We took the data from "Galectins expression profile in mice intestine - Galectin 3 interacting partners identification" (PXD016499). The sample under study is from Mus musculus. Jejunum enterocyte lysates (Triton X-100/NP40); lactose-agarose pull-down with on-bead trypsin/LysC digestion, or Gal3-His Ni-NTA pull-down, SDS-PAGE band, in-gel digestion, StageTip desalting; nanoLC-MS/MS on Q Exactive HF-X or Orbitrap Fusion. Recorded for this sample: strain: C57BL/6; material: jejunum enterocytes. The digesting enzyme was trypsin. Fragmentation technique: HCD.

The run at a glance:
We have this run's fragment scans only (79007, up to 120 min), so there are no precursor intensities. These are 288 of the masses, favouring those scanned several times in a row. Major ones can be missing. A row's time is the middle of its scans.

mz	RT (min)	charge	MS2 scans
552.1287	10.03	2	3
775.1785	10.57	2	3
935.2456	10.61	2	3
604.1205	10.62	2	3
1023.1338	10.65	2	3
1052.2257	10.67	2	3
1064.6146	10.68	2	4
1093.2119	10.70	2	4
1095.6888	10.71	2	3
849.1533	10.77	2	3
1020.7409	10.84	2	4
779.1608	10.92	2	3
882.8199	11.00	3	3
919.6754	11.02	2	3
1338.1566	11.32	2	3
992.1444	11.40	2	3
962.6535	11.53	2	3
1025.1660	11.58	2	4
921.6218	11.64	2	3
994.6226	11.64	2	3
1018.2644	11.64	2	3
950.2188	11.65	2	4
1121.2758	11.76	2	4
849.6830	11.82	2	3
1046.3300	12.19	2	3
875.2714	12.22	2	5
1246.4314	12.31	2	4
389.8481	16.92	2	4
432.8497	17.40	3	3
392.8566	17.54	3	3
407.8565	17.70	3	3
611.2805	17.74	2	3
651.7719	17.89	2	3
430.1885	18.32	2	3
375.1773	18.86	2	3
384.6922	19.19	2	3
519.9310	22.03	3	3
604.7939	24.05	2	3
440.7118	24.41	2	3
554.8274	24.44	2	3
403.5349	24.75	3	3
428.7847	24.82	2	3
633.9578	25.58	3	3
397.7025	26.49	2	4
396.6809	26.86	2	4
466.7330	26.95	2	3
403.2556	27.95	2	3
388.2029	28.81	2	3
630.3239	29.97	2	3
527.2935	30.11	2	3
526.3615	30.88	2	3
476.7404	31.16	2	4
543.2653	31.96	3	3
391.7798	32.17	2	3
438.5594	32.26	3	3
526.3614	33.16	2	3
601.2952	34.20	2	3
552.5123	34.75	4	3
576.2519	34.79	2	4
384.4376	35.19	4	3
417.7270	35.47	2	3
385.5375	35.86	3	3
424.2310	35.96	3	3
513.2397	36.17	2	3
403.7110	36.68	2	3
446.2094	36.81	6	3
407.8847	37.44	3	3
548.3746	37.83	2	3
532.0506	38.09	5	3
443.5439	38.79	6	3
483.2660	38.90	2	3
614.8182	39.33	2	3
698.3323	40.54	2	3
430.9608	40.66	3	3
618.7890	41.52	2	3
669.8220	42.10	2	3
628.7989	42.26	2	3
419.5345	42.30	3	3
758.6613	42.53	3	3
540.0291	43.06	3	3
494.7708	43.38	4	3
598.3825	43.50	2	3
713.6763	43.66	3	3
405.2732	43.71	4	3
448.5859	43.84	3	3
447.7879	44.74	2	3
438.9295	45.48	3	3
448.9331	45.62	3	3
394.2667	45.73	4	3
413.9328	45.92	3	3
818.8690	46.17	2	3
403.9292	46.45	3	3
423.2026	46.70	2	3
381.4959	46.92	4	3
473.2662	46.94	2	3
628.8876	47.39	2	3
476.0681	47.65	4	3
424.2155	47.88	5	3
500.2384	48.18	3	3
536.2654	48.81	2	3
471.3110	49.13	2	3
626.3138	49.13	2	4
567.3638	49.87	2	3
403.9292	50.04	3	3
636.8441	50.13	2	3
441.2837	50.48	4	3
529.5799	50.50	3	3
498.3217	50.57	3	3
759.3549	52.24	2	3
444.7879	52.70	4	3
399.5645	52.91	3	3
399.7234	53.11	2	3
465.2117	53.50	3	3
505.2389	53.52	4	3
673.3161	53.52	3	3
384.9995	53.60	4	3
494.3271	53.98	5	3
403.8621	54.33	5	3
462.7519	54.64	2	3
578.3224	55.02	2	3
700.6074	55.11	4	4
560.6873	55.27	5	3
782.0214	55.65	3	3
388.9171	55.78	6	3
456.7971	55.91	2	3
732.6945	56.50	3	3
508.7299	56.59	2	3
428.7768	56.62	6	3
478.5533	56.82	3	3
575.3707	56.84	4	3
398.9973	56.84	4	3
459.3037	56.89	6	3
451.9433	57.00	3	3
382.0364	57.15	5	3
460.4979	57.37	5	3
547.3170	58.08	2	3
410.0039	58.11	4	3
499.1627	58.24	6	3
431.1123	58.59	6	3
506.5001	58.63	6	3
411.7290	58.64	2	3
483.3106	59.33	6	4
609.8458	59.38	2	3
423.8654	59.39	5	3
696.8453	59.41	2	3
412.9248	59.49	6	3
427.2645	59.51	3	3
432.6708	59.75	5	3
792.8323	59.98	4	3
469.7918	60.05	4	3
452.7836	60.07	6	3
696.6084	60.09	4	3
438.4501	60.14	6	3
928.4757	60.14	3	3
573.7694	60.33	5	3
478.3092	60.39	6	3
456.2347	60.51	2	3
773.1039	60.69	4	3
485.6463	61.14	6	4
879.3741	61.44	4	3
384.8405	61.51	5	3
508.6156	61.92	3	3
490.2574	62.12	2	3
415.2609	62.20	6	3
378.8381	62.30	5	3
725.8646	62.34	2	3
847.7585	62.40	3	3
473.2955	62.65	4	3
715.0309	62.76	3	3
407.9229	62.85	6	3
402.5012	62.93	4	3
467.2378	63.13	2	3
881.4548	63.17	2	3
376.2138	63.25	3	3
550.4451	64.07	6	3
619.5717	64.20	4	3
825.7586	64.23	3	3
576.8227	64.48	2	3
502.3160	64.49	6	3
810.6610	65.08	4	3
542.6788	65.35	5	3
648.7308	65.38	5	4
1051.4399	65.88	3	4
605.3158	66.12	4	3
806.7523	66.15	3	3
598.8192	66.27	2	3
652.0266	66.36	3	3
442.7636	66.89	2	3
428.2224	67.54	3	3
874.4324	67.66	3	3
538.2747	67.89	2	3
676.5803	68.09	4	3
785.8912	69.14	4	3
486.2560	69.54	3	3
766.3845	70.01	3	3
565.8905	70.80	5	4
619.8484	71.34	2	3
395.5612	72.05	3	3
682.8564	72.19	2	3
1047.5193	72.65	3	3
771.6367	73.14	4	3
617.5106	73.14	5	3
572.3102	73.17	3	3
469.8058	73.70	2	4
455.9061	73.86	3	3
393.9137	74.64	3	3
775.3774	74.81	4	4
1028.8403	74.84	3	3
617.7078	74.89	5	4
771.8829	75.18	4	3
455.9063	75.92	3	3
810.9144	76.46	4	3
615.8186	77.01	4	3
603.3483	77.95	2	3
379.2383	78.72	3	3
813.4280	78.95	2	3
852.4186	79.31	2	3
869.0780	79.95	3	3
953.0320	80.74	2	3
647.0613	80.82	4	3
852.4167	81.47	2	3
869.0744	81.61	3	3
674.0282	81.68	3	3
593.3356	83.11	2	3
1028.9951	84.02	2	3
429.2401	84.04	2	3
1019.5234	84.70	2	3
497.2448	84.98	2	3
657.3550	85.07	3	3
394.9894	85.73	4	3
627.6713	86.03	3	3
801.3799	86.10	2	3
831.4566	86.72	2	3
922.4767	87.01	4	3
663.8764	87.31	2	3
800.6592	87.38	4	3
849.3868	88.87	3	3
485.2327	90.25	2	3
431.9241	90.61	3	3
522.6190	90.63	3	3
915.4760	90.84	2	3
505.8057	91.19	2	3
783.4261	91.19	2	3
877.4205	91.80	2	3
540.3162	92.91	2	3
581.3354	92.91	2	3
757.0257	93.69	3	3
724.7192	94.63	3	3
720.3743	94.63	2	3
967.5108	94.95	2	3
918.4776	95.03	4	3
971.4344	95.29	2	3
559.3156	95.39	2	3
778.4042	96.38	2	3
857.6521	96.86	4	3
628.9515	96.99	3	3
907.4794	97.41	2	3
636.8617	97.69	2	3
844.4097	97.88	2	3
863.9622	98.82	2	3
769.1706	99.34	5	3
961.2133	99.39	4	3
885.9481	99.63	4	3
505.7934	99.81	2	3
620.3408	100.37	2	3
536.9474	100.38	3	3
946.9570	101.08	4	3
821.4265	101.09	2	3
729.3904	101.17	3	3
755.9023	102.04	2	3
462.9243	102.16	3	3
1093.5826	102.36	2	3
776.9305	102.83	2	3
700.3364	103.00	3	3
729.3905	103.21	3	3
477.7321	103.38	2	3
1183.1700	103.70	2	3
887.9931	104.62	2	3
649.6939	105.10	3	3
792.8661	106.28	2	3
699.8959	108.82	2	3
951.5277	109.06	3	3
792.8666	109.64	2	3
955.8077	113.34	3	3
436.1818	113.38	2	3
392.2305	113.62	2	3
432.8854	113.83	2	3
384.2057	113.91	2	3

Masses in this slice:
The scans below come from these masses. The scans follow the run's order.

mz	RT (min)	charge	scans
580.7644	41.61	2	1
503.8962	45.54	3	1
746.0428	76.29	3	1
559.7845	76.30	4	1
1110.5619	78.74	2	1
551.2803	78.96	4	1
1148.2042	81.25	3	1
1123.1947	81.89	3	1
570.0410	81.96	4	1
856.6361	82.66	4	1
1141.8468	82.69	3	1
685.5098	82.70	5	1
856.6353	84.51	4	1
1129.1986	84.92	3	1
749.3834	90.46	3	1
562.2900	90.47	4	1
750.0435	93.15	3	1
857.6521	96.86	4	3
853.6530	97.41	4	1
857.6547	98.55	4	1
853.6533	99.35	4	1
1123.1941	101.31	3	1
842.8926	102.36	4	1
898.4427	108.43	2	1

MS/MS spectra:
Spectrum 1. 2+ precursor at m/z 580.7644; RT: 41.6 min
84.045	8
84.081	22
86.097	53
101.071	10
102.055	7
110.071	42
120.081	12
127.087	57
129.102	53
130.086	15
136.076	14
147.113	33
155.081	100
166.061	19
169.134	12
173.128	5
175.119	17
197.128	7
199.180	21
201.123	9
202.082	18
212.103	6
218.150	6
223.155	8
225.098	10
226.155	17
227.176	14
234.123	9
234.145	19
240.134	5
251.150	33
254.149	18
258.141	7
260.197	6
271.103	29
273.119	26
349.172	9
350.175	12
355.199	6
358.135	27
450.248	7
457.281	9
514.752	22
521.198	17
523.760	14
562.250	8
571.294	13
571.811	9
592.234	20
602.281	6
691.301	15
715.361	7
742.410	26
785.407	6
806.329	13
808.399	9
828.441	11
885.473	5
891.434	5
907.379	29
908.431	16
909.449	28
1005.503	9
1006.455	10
Assigned peaks:
  271.103 y2
  358.135 y3
  521.198 y4
  592.234 y5
  691.301 y6
  806.329 y7
  907.379 y8
  1006.455 y9
  155.081 b2
  254.149 b3
  355.199 b4
  127.087 a2
  226.155 a3
  110.071 immonium H
  136.076 immonium Y
Candidate peptides:
- GPVTDVAYSHD [very strong, 99%]

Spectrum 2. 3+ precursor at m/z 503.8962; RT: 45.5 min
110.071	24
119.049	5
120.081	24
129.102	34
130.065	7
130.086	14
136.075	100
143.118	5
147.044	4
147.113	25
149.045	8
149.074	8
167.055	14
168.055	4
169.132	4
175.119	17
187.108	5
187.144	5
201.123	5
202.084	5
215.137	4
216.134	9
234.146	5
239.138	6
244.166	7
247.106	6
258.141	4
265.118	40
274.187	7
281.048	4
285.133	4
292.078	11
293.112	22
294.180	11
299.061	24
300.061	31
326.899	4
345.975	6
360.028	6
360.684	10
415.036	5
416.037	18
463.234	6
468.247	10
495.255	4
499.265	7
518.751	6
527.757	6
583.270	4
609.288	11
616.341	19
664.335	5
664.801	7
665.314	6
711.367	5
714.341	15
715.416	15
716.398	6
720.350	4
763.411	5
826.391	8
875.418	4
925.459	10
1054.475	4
Assigned peaks:
  147.113 y1
  234.146 y2
  468.247 y4
  583.270 y5
  711.367 y6
  826.391 y7
  925.459 y8
  463.234 y8++
  527.757 y9++
  609.288 y10++
  293.112 b2
  129.102 y1-H2O
  130.086 y1-NH3
  216.134 y2-H2O
  518.751 y9-H2O++
  664.801 y11-H2O++
  265.118 a2
  120.081 immonium F
  136.075 immonium Y
Candidate peptides:
- YEYEVDKDFSSK [very strong, 99%]

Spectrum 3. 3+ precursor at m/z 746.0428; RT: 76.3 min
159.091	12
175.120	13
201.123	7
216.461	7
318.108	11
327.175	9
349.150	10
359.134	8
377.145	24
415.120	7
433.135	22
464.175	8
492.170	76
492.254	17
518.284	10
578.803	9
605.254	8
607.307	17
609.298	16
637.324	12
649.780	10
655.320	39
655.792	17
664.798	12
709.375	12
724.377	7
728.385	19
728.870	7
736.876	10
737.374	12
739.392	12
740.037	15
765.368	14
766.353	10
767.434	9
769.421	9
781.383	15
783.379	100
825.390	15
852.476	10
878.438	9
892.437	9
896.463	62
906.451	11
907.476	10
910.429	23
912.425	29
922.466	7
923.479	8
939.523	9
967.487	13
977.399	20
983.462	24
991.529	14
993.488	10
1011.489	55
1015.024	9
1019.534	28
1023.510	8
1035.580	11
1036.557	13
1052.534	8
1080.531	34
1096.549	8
Assigned peaks:
  724.377 y8
  781.383 y9
  910.429 y10
  1023.510 y11
  1080.531 y12
  609.298 y13++
  906.451 b7
  1019.534 b8
  578.803 b9++
  607.307 b10++
  728.385 b12++
  201.123 y2-NH3
  740.037 p-H2O+++
  159.091 immonium W
Candidate peptides:
- W(+15.99)RYPSLSLHGIEGAFSGSGAK [very weak, 35%]
- none of these [moderate, 65%]

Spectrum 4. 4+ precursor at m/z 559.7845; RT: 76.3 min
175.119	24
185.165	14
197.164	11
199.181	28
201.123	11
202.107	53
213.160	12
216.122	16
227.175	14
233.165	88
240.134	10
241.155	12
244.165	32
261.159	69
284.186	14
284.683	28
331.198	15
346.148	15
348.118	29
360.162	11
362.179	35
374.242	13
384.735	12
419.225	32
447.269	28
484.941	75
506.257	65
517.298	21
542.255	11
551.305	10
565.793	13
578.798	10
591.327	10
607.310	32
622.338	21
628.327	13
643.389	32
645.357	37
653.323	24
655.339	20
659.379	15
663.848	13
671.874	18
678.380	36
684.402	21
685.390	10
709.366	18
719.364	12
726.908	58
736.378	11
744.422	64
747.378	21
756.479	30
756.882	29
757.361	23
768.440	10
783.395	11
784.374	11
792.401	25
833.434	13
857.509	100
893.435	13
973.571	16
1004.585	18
Assigned peaks:
  419.225 y5
  506.257 y6
  653.323 y7
  578.798 b9++
  607.310 b10++
  663.848 b11++
  756.882 b13++
  792.401 b14++
  201.123 y2-NH3
  655.339 b11-NH3++
  719.364 b12-H2O++
  783.395 b14-H2O++
Candidate peptides:
- W(+15.99)RYPSLSLHGIEGAFSGSGAK [very weak, 35%]
- none of these [moderate, 65%]

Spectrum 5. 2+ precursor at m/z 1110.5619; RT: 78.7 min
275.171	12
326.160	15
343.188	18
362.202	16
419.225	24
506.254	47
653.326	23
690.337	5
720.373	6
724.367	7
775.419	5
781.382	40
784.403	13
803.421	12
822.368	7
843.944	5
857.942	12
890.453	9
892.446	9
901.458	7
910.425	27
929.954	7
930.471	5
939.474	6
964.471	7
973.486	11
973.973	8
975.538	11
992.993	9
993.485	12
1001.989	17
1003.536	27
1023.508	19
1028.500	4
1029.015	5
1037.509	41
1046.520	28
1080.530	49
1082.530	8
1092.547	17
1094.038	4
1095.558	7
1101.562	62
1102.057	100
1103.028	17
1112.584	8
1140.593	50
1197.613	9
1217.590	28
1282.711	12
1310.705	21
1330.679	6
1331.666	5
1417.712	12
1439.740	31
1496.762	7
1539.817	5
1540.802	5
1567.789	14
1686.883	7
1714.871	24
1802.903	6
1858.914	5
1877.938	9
Assigned peaks:
  275.171 y3
  362.202 y4
  419.225 y5
  653.326 y7
  724.367 y8
  781.382 y9
  910.425 y10
  1023.508 y11
  1080.530 y12
  1217.590 y13
  1330.679 y14
  1417.712 y15
  1877.938 y19
  939.474 y19++
  343.188 b2
  506.254 b3
  690.337 b5
  803.421 b6
  890.453 b7
  1003.536 b8
  1140.593 b9
  1197.613 b10
  1310.705 b11
  1439.740 b12
  720.373 b12++
  1496.762 b13
  1567.789 b14
  784.403 b14++
  1714.871 b15
  857.942 b15++
  901.458 b16++
  1858.914 b17
  929.954 b17++
  973.486 b18++
  1001.989 b19++
  1037.509 b20++
  930.471 y19-H2O++
  326.160 b2-NH3
  892.446 b16-H2O++
  964.471 b18-H2O++
  992.993 b19-H2O++
  993.485 b19-NH3++
  1028.500 b20-H2O++
  775.419 a6
  975.538 a8
  1282.711 a11
  1686.883 a15
  1101.562 p-H2O++
  1102.057 p-NH3++
Candidate peptides:
- WRYPSLSLHGIEGAFSGSGAK [very strong, 99%]

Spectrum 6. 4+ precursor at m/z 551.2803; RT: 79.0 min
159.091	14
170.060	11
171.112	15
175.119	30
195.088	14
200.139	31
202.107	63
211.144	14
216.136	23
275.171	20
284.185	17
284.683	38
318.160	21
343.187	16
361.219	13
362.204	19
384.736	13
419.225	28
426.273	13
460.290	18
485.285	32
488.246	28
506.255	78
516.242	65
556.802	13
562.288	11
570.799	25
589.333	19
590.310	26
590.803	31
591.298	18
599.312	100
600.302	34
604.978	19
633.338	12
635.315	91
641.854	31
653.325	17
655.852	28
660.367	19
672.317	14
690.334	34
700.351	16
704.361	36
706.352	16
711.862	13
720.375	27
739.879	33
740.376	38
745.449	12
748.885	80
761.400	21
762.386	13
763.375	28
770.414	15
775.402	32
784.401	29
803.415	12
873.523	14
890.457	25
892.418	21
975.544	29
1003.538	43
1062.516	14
Relative to scan 5, this peptide measures about 18.02 Da lighter. Recurring here: scan 5's b6, b7, b8, b12++, b14++, y3, y4 and y5. Shifted by that mass: that scan's y7 to 635.315, y8 to 706.352, y9 to 763.375, y10 to 892.418, y12 to 1062.516.
Assigned peaks:
  275.171 y3
  362.204 y4
  419.225 y5
  488.246 y6
  635.315 y7
  318.160 y7++
  706.352 y8
  763.375 y9
  892.418 y10
  1062.516 y12
  600.302 y13++
  700.351 y15++
  343.187 b2
  506.255 b3
  690.334 b5
  803.415 b6
  890.457 b7
  1003.538 b8
  570.799 b9++
  599.312 b10++
  655.852 b11++
  720.375 b12++
  748.885 b13++
  784.401 b14++
  200.139 y2-H2O
  672.317 b5-H2O
  562.288 b9-NH3++
  590.310 b10-H2O++
  590.803 b10-NH3++
  711.862 b12-NH3++
  739.879 b13-H2O++
  740.376 b13-NH3++
  775.402 b14-H2O++
  975.544 a8
  171.112 internal-GI
  195.088 internal-HG
  159.091 immonium W
Candidate peptides:
- WRYPSLSLHGIEGAFS(-18.01)GSGAK [strong, 85%]
- none of these [very weak, 15%]

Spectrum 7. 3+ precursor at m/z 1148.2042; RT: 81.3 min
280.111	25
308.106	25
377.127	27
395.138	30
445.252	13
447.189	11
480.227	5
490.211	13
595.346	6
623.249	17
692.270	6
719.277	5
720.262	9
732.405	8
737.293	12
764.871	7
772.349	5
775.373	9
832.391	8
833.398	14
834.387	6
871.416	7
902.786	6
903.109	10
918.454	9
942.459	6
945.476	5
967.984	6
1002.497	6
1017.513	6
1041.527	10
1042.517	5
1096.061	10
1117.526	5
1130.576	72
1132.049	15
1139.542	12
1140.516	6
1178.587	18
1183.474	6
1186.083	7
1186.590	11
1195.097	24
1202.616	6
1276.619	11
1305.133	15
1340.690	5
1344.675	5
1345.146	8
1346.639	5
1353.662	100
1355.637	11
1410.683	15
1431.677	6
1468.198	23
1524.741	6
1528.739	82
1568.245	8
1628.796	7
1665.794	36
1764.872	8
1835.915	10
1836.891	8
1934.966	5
Assigned peaks:
  445.252 y4
  775.373 y7
  832.391 y8
  1002.497 y10
  1202.616 y12
  1431.677 y15
  1528.739 y16
  764.871 y16++
  1665.794 y17
  833.398 y17++
  1764.872 y18
  1835.915 y19
  918.454 y19++
  1934.966 y20
  967.984 y20++
  1017.513 y21++
  1130.576 y23++
  1195.097 y24++
  1276.619 y25++
  1305.133 y26++
  1353.662 y27++
  1410.683 y28++
  1468.198 y29++
  1524.741 y30++
  1568.245 y31++
  308.106 b2
  395.138 b3
  623.249 b5
  737.293 b6
  1183.474 b10
  1186.083 y24-H2O++
  1186.590 y24-NH3++
  1345.146 y27-NH3++
  377.127 b3-H2O
  490.211 b4-H2O
  719.277 b6-H2O
  720.262 b6-NH3
  280.111 a2
  447.189 internal-PGYE
  595.346 internal-PEVVAV
Candidate peptides:
- C(+57.02)FSIDNPGYEPEVVAVHPGGDTVAVGGTD(+57.02)GNVR [moderate, 70%]
- none of these [very weak, 30%]

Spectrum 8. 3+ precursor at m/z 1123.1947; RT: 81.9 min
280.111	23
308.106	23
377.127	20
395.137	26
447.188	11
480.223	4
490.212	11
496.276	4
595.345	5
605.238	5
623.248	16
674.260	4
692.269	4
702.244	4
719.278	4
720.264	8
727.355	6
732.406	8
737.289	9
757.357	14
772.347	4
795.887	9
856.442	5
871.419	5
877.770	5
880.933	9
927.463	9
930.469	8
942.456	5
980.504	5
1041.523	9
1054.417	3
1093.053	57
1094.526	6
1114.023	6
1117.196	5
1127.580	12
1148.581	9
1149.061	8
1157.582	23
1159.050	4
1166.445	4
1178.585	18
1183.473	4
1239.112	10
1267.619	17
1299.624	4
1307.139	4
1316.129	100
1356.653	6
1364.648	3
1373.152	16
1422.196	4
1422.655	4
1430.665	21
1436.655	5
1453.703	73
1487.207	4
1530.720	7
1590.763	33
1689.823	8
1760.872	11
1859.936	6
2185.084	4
Assigned peaks:
  757.357 y8
  927.463 y10
  1127.580 y12
  1299.624 y14
  1356.653 y15
  1453.703 y16
  727.355 y16++
  1590.763 y17
  795.887 y17++
  1689.823 y18
  1760.872 y19
  880.933 y19++
  1859.936 y20
  930.469 y20++
  2185.084 y23
  1093.053 y23++
  1157.582 y24++
  1239.112 y25++
  1267.619 y26++
  1316.129 y27++
  1373.152 y28++
  1430.665 y29++
  1487.207 y30++
  1530.720 y31++
  308.106 b2
  395.137 b3
  623.248 b5
  737.289 b6
  1054.417 b9
  1183.473 b10
  1436.655 y16-NH3
  1148.581 y24-H2O++
  1149.061 y24-NH3++
  1307.139 y27-H2O++
  1364.648 y28-NH3++
  377.127 b3-H2O
  490.212 b4-H2O
  605.238 b5-H2O
  719.278 b6-H2O
  720.264 b6-NH3
  1166.445 b10-NH3
  280.111 a2
  1117.196 p-H2O+++
  447.188 internal-PGYE
  496.276 internal-PEVVA
  595.345 internal-PEVVAV
Candidate peptides:
- C(+57.02)FSIDNPGYEPEVVAVHPGGDTVAVGGTD(-18.01)GNVR [weak, 60%]
- C(+57.02)FSIDNPGYEPEVVAVHPGGDTVAVGGT(-18.01)DGNVR [very weak, 25%]
- none of these [very weak, 15%]
Too few site-determining ions to place the modification firmly.

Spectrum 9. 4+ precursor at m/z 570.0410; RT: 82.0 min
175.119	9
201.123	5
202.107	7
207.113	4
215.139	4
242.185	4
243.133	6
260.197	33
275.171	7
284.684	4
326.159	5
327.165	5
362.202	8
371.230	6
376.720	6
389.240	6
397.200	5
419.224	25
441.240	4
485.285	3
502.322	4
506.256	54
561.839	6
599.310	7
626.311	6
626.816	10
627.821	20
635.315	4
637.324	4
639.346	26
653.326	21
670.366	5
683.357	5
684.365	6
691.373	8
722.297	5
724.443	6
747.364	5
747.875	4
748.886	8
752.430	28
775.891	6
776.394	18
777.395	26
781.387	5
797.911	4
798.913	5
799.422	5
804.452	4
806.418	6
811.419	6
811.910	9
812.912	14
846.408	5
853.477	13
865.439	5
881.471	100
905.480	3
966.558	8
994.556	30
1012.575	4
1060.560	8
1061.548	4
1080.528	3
Assigned peaks:
  275.171 y3
  362.202 y4
  419.224 y5
  506.256 y6
  653.326 y7
  327.165 y7++
  781.387 y9
  1080.528 y12
  747.364 b5
  1060.560 b8
  599.310 b9++
  627.821 b10++
  684.365 b11++
  748.886 b12++
  777.395 b13++
  812.912 b14++
  201.123 y2-NH3
  635.315 y7-H2O
Candidate peptides:
- (+57.02)-WRYPSLSLHGIEGAFSGSGAK [weak, 40%]
- WRYPSLSLH(+57.02)GIEGAFSGSGAK [very weak, 5%]
- none of these [weak, 55%]
Too few site-determining ions to place the modification firmly.

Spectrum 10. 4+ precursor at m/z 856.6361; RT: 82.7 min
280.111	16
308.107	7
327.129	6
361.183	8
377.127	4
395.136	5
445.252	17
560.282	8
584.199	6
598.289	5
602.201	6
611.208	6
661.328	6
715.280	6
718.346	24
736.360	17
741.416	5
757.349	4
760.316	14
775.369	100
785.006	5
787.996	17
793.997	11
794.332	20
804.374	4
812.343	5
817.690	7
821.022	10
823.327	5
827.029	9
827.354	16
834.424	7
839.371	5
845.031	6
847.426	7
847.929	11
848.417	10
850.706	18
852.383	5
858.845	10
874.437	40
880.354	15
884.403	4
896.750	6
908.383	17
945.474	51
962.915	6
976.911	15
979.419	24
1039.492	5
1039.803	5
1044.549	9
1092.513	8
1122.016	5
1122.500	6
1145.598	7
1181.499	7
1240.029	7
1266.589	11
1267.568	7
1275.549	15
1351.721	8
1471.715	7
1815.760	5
Assigned peaks:
  445.252 y4
  560.282 y5
  661.328 y6
  718.346 y7
  775.369 y8
  874.437 y9
  945.474 y10
  1044.549 y11
  1145.598 y12
  1471.715 y16
  736.360 y16++
  308.107 b2
  395.136 b3
  1815.760 b16
  976.911 b17++
  1240.029 b23++
  1275.549 b24++
  377.127 b3-H2O
  1181.499 b22-H2O++
  280.111 a2
  852.383 p-NH3++++
  327.129 internal-DNP
Candidate peptides:
- C(+57.02)FSIDNPGYEPEVVAVHPGGDTVAVGGTDGNVR with a calcium ion in place of two protons (+37.947 Da); the site is not settled [weak, 40%]
- none of these [weak, 60%]

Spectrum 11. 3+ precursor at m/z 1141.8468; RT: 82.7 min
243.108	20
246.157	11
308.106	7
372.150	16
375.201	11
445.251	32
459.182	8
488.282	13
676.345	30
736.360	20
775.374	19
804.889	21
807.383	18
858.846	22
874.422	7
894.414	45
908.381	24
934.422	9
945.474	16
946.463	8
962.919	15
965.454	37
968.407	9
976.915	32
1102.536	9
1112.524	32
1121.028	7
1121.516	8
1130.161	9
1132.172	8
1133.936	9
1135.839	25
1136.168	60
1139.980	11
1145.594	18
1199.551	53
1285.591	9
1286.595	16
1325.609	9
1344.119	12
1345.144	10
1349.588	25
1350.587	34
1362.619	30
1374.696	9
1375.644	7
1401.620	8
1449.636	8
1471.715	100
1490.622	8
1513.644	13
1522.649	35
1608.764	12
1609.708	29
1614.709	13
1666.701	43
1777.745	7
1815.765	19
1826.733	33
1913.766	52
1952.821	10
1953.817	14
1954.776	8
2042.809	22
Assigned peaks:
  445.251 y4
  775.374 y8
  945.474 y10
  1145.594 y12
  1471.715 y16
  736.360 y16++
  1608.764 y17
  804.889 y17++
  1344.119 y27++
  308.106 b2
  1815.765 b16
  1952.821 b17
  976.915 b17++
  1139.980 b21++
  1286.595 y26-H2O++
  1449.636 y29-H2O++
  968.407 b17-NH3++
  1135.839 p-H2O+++
  1136.168 p-NH3+++
  1953.817 b17 13C
Candidate peptides:
- C(+57.02)FSIDNPGYEPEVVAVHPGGDTVAVGGTDGNVR, carrying a calcium ion in place of two protons (+37.947 Da) at an undetermined site [weak, 40%]
- none of these [weak, 60%]

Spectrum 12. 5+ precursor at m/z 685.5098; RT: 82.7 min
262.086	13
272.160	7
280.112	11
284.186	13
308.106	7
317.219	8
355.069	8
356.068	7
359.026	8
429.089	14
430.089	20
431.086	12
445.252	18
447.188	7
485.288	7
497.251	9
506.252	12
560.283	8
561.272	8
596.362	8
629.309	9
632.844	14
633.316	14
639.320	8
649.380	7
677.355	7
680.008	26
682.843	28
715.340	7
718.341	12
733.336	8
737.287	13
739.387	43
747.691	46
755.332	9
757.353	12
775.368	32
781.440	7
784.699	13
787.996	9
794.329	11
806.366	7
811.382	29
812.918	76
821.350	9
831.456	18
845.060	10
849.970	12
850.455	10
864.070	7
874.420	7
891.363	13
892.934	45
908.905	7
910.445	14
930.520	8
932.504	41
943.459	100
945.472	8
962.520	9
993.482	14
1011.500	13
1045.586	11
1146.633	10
Assigned peaks:
  445.252 y4
  560.283 y5
  718.341 y7
  775.368 y8
  945.472 y10
  755.332 y16++
  908.905 y19++
  715.340 y22+++
  747.691 y23+++
  845.060 y25+++
  864.070 y26+++
  308.106 b2
  737.287 b6
  891.363 b8
  757.353 y8-H2O
  280.112 a2
  272.160 internal-TVA
  447.188 internal-PGYE
Candidate peptides:
- C(+57.02)FSIDNPGYEPEVVAVHPGGDTVAVGGTDGNVR and a calcium ion in place of two protons (+37.947 Da), position not fixed by the fragments [weak, 40%]
- none of these [weak, 60%]

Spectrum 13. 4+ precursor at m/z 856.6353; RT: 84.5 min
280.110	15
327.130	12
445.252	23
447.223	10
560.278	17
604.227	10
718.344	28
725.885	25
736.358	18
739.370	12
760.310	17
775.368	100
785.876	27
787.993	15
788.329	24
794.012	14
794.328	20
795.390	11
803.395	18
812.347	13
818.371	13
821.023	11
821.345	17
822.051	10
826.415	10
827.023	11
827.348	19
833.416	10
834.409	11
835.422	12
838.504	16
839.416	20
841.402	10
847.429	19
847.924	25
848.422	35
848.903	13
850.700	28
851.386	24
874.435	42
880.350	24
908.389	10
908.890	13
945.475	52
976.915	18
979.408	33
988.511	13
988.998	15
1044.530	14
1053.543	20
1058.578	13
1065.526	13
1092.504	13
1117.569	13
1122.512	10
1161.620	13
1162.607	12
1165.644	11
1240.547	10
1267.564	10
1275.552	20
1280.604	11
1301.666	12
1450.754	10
Assigned peaks:
  445.252 y4
  560.278 y5
  718.344 y7
  775.368 y8
  874.435 y9
  945.475 y10
  1044.530 y11
  736.358 y16++
  988.998 y21++
  1053.543 y22++
  976.915 b17++
  1275.552 b24++
  280.110 a2
  327.130 internal-PGGD
Candidate peptides:
- C(+57.02)FSIDNPGYEPEVVAVHPGGDTVAVGGTDGNVR with a calcium ion in place of two protons (+37.947 Da); the site is not settled [weak, 40%]
- none of these [weak, 60%]

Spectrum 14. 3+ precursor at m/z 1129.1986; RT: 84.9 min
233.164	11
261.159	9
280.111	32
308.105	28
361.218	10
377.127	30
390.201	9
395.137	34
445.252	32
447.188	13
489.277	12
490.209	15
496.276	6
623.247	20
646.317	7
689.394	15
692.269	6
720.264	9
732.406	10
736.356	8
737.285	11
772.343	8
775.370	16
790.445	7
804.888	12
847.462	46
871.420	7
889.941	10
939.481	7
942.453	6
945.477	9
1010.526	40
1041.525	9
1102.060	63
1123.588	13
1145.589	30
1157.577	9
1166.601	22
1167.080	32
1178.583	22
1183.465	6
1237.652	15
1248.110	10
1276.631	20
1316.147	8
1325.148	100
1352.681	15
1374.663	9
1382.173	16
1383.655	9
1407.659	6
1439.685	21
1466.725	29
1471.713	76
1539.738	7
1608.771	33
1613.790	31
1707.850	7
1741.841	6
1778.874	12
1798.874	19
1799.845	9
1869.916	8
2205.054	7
Assigned peaks:
  445.252 y4
  775.370 y8
  945.477 y10
  1145.589 y12
  1374.663 y15
  1471.713 y16
  736.356 y16++
  1608.771 y17
  804.888 y17++
  1707.850 y18
  1778.874 y19
  889.941 y19++
  939.481 y20++
  1102.060 y23++
  1248.110 y25++
  1276.631 y26++
  1325.148 y27++
  1382.173 y28++
  1439.685 y29++
  1539.738 y31++
  308.105 b2
  395.137 b3
  623.247 b5
  737.285 b6
  1183.465 b10
  1157.577 y24-H2O++
  1316.147 y27-H2O++
  377.127 b3-H2O
  490.209 b4-H2O
  720.264 b6-NH3
  280.111 a2
  447.188 internal-PGYE
  496.276 internal-PEVVA
Candidate peptides:
- C(+57.02)FSIDNPGYEPEVVAVHPGGDTVAVGGTDGNVR [very strong, 99%]
Probable co-eluting peptide: FIEAGQFNDNLYGTSIQSVR (2+), giving b2 261.159, y3 361.218, b3 390.201, y4 489.277, b6 646.317, y6 689.394, y7 790.445, y8 847.462, y9 1010.526, y11 1237.652, y12 1352.681, y13 1466.725, y14 1613.790, y15 1741.841, y16 1798.874, y17 1869.916

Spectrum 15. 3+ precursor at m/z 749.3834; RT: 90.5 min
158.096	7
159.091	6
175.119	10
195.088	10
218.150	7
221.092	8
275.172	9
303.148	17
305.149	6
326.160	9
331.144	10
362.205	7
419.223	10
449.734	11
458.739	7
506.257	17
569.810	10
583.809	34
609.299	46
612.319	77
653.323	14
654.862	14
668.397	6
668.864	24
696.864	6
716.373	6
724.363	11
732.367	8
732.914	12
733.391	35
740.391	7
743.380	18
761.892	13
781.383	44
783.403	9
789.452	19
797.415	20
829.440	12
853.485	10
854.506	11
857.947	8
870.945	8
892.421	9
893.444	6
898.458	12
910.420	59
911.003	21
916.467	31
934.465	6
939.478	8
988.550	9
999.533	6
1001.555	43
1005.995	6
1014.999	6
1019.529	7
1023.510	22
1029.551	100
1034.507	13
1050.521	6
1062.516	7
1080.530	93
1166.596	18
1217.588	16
Compared with scan 5, the neutral mass is about 26.02 Da heavier. Shared peaks include scan 5's y7, y8, y9, y10, y11, y12, y13 and y19++. Shifted by that mass, divided by the ion's charge: scan 5's b6 to 829.440, b7 to 916.467, b8 to 1029.551, b9 to 1166.596, b12++ to 733.391.
Assigned peaks:
  218.150 y2
  275.172 y3
  362.205 y4
  419.223 y5
  506.257 y6
  653.323 y7
  724.363 y8
  781.383 y9
  910.420 y10
  1023.510 y11
  1080.530 y12
  1217.588 y13
  609.299 y13++
  857.947 y18++
  939.478 y19++
  829.440 b6
  916.467 b7
  458.739 b7++
  1029.551 b8
  1166.596 b9
  583.809 b9++
  612.319 b10++
  668.864 b11++
  733.391 b12++
  761.892 b13++
  797.415 b14++
  870.945 b15++
  1014.999 b19++
  1050.521 b20++
  892.421 y10-H2O
  1062.516 y12-H2O
  898.458 b7-H2O
  449.734 b7-H2O++
  934.465 b17-NH3++
  1005.995 b19-H2O++
  1001.555 a8
  743.380 p-H2O+++
  195.088 internal-HG
  159.091 immonium W
Candidate peptides:
- (+26.02)-WRYPSLSLHGIEGAFSGSGAK [weak, 60%]
- none of these [weak, 40%]

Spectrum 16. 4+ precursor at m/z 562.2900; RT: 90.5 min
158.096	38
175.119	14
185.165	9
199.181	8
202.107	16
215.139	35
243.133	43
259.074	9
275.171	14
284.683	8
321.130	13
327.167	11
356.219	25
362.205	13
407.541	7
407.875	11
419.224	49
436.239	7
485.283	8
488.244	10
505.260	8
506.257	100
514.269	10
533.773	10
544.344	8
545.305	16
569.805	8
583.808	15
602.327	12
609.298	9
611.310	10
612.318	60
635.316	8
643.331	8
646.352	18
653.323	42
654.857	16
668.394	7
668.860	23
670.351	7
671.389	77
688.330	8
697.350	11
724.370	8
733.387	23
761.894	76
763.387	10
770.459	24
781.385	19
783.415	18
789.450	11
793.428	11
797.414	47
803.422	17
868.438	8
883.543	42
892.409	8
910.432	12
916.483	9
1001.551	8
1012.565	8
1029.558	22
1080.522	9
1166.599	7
Assigned peaks: none made
Candidate peptides: none found

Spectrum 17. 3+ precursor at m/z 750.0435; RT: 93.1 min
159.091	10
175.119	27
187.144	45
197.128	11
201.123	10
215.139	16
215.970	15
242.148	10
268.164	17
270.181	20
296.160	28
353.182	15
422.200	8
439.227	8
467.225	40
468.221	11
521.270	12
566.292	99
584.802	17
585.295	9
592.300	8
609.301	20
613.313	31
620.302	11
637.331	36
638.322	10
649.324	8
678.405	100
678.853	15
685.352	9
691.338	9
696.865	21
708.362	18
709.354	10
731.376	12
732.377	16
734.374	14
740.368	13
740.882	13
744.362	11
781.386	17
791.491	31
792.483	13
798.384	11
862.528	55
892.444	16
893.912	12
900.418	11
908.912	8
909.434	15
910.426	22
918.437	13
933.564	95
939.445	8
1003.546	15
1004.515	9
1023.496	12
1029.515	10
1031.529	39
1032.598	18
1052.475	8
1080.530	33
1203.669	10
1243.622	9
Assigned peaks:
  781.386 y9
  910.426 y10
  1023.496 y11
  1080.530 y12
  609.301 y13++
  709.354 y15++
  918.437 b7
  1031.529 b8
  584.802 b9++
  613.313 b10++
  734.374 b12++
  201.123 y2-NH3
  744.362 p-NH3+++
  159.091 immonium W
Candidate peptides:
- (+27.99)-WRYPSLSLHGIEGAFSGSGAK [very weak, 25%]
- WRYPS(+27.99)LSLHGIEGAFSGSGAK [very weak, 10%]
- none of these [moderate, 65%]
Too few site-determining ions to place the modification firmly.

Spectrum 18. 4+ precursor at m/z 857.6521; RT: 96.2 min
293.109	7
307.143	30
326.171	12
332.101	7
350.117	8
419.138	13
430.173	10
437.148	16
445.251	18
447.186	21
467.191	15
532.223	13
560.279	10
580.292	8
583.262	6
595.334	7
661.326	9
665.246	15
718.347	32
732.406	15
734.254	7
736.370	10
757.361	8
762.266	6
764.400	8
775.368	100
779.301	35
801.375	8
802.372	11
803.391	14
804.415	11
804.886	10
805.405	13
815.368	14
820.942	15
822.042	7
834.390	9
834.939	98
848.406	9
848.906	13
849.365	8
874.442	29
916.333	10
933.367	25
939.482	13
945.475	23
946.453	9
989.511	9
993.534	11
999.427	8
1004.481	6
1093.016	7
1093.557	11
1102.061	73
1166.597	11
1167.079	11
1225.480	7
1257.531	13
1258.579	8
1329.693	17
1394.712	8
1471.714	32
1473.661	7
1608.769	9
Against scan 14, the neutral mass is about 42.01 Da heavier. Recurring here: scan 14's y4, y8, y10, y16, y17, y17++, y20++ and y23++. Shifted by that mass: scan 14's b2 to 350.117, b3 to 437.148, b6 to 779.301, b10 to 1225.480.
Assigned peaks:
  445.251 y4
  560.279 y5
  661.326 y6
  718.347 y7
  775.368 y8
  874.442 y9
  945.475 y10
  1471.714 y16
  1608.769 y17
  804.886 y17++
  939.482 y20++
  1102.061 y23++
  350.117 b2
  437.148 b3
  779.301 b6
  933.367 b8
  1225.480 b10
  757.361 y8-H2O
  419.138 b3-H2O
  532.223 b4-H2O
  326.171 internal-PEV
  447.186 internal-PGYE
Candidate peptides:
- (+42.01)-C(+57.02)FSIDNPGYEPEVVAVHPGGDTVAVGGTDGNVR [strong, 90%]

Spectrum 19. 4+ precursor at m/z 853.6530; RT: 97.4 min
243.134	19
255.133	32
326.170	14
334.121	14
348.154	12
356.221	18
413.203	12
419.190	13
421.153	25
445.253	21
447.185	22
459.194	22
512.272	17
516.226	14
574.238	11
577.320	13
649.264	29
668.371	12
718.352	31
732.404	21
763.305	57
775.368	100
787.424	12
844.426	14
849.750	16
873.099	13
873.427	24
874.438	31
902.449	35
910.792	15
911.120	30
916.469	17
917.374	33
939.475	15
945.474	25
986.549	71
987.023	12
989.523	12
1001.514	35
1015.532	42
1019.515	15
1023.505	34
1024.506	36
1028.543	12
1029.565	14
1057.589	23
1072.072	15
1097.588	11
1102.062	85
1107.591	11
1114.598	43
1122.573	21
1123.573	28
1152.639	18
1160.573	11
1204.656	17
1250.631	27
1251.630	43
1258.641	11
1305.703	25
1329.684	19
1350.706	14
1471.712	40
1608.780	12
Assigned peaks:
  445.253 y4
  718.352 y7
  775.368 y8
  874.438 y9
  945.474 y10
  1471.712 y16
  1608.780 y17
  939.475 y20++
  1102.062 y23++
  334.121 b2
  421.153 b3
  649.264 b5
  763.305 b6
  917.374 b8
  516.226 b4-H2O
  326.170 internal-PEV
  447.185 internal-PGYE
Candidate peptides:
- (+26.02)-C(+57.02)FSIDNPGYEPEVVAVHPGGDTVAVGGTDGNVR [weak, 40%]
- none of these [weak, 60%]

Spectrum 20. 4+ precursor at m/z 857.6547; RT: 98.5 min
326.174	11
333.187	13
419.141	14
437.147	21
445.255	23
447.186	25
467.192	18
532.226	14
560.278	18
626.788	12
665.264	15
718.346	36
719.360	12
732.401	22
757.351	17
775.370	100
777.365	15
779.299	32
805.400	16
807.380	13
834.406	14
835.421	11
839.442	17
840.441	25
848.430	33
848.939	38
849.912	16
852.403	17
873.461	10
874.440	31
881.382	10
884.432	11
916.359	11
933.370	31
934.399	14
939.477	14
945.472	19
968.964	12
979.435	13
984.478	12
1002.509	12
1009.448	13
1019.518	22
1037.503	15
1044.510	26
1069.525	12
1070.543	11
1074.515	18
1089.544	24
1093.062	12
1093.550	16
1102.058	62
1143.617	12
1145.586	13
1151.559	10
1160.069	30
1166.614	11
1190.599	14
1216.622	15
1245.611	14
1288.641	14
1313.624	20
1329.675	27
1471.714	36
Assigned peaks:
  445.255 y4
  560.278 y5
  718.346 y7
  775.370 y8
  874.440 y9
  945.472 y10
  1145.586 y12
  1471.714 y16
  939.477 y20++
  1102.058 y23++
  437.147 b3
  665.264 b5
  779.299 b6
  933.370 b8
  757.351 y8-H2O
  1044.510 y22-H2O++
  1093.062 y23-H2O++
  1093.550 y23-NH3++
  419.141 b3-H2O
  532.226 b4-H2O
  916.359 b8-NH3
  326.174 internal-PEV
  447.186 internal-PGYE
Candidate peptides:
- (+42.01)-C(+57.02)FSIDNPGYEPEVVAVHPGGDTVAVGGTDGNVR [weak, 40%]
- none of these [weak, 60%]

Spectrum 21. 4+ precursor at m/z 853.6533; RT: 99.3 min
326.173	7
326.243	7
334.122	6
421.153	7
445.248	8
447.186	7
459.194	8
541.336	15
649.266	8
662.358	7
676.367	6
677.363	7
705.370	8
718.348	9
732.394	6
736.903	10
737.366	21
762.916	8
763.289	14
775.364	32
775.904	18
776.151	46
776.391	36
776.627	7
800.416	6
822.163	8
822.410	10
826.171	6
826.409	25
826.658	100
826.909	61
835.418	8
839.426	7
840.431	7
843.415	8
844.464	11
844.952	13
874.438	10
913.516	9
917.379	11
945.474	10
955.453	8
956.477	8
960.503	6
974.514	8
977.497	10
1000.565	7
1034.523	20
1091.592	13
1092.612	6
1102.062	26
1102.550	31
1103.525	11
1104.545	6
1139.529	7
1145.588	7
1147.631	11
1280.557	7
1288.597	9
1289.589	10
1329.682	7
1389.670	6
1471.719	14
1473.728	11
Assigned peaks:
  445.248 y4
  718.348 y7
  775.364 y8
  874.438 y9
  945.474 y10
  1145.588 y12
  1471.719 y16
  1102.062 y23++
  334.122 b2
  421.153 b3
  649.266 b5
  917.379 b8
Candidate peptides:
- (+26.02)-C(+57.02)FSIDNPGYEPEVVAVHPGGDTVAVGGTDGNVR [weak, 40%]
- none of these [weak, 60%]

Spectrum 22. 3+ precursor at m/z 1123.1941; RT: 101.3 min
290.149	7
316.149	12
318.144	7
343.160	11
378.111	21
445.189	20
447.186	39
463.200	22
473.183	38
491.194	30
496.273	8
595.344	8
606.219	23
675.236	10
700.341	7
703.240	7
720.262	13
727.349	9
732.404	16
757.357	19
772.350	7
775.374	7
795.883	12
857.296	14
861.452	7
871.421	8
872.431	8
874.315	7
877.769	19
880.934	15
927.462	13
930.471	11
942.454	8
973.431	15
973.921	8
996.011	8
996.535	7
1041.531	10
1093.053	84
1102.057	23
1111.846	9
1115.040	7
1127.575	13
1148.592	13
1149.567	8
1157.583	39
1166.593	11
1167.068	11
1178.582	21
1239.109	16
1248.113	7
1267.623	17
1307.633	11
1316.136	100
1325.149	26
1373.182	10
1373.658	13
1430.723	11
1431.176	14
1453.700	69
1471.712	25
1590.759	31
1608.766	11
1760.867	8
Assigned peaks: none made
Candidate peptides: no reliable match

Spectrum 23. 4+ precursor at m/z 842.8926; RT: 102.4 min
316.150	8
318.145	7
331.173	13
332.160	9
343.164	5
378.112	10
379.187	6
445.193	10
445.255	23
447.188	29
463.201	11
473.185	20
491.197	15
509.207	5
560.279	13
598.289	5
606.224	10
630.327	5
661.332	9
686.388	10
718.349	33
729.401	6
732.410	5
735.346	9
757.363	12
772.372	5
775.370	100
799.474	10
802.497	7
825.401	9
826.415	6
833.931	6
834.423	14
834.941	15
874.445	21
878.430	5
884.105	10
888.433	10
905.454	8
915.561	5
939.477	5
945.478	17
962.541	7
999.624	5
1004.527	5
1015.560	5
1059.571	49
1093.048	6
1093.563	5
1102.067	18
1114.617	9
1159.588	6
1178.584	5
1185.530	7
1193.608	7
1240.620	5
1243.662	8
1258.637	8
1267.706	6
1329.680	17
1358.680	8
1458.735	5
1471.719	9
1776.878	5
Assigned peaks:
  445.255 y4
  560.279 y5
  661.332 y6
  331.173 y6++
  718.349 y7
  775.370 y8
  874.445 y9
  945.478 y10
  1471.719 y16
  939.477 y20++
  1102.067 y23++
  378.112 b3
  491.197 b4
  606.224 b5
  757.363 y8-H2O
  379.187 y8-H2O++
  1093.048 y23-H2O++
  1093.563 y23-NH3++
  473.185 b4-H2O
  463.201 a4
  316.150 internal-SID
  318.145 internal-PGY
  343.164 internal-IDN
  447.188 internal-PGYE
Candidate peptides:
- C(+39.99)FSIDNPGYEPEVVAVHPGGDTVAVGGTDGNVR [weak, 40%]
- none of these [weak, 60%]

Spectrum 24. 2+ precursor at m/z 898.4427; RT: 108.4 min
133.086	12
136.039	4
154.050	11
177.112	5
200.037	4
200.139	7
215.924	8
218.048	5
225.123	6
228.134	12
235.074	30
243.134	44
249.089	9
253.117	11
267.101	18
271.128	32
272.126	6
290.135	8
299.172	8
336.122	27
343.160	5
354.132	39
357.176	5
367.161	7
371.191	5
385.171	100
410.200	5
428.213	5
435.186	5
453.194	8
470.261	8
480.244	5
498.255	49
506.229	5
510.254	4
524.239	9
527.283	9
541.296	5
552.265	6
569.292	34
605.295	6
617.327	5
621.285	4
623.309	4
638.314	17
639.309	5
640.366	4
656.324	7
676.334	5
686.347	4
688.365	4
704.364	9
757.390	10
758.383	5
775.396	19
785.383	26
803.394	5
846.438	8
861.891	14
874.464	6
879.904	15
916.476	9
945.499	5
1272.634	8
Assigned peaks:
  267.101 y2
  354.132 y3
  524.239 y5
  623.309 y6
  271.128 b2
  385.171 b3
  498.255 b4
  569.292 b5
  656.324 b6
  803.394 b7
  916.476 b8
  1272.634 b11
  249.089 y2-H2O
  290.135 y3-CH4SO
  336.122 y3-H2O
  435.186 y4-H2O
  506.229 y5-H2O
  605.295 y6-H2O
  253.117 b2-H2O
  367.161 b3-H2O
  480.244 b4-H2O
  552.265 b5-NH3
  638.314 b6-H2O
  785.383 b7-H2O
  243.134 a2
  357.176 a3
  470.261 a4
  541.296 a5
  775.396 a7
  200.139 internal-IN-CO
  228.134 internal-IN
  235.074 internal-SM(+15.99)
  299.172 internal-NLA
  371.191 internal-IEQ
  428.213 internal-EQVA
Candidate peptides:
- (+42.01)-DINLASFIEQVAVSM(+15.99)T [moderate, 80%]
- none of these [very weak, 20%]

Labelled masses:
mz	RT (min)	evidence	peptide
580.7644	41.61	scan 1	GPVTDVAYSHD
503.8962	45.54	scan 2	YEYEVDKDFSSK
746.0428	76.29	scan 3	W(+15.99)RYPSLSLHGIEGAFSGSGAK (only a guess)
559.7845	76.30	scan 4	W(+15.99)RYPSLSLHGIEGAFSGSGAK (only a guess)
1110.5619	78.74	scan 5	WRYPSLSLHGIEGAFSGSGAK
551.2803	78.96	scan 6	WRYPSLSLHGIEGAFS(-18.01)GSGAK
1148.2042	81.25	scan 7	C(+57.02)FSIDNPGYEPEVVAVHPGGDTVAVGGTD(+57.02)GNVR (uncertain)
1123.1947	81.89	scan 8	C(+57.02)FSIDNPGYEPEVVAVHPGGDTVAVGGTD(-18.01)GNVR (site uncertain)
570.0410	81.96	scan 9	(+57.02)-WRYPSLSLHGIEGAFSGSGAK (only a guess)
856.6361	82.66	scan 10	C(+57.02)FSIDNPGYEPEVVAVHPGGDTVAVGGTDGNVR with a calcium ion in place of two protons (+37.947 Da); the site is not settled (only a guess)
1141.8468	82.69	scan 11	C(+57.02)FSIDNPGYEPEVVAVHPGGDTVAVGGTDGNVR and a calcium ion in place of two protons (+37.947 Da), position not fixed by the fragments (only a guess)
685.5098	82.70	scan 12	C(+57.02)FSIDNPGYEPEVVAVHPGGDTVAVGGTDGNVR with a calcium ion in place of two protons (+37.947 Da); the site is not settled (only a guess)
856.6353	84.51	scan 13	C(+57.02)FSIDNPGYEPEVVAVHPGGDTVAVGGTDGNVR and a calcium ion in place of two protons (+37.947 Da), position not fixed by the fragments (only a guess)
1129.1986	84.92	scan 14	C(+57.02)FSIDNPGYEPEVVAVHPGGDTVAVGGTDGNVR
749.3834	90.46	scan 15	(+26.02)-WRYPSLSLHGIEGAFSGSGAK (uncertain)
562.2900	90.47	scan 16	unlabelled
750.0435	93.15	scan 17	(+27.99)-WRYPSLSLHGIEGAFSGSGAK (only a guess)
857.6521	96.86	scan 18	(+42.01)-C(+57.02)FSIDNPGYEPEVVAVHPGGDTVAVGGTDGNVR
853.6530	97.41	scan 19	(+26.02)-C(+57.02)FSIDNPGYEPEVVAVHPGGDTVAVGGTDGNVR (only a guess)
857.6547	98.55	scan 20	(+42.01)-C(+57.02)FSIDNPGYEPEVVAVHPGGDTVAVGGTDGNVR (only a guess)
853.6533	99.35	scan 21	(+26.02)-C(+57.02)FSIDNPGYEPEVVAVHPGGDTVAVGGTDGNVR (only a guess)
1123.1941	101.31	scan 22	unlabelled
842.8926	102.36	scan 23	C(+39.99)FSIDNPGYEPEVVAVHPGGDTVAVGGTDGNVR (only a guess)
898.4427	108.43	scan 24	(+42.01)-DINLASFIEQVAVSM(+15.99)T (uncertain)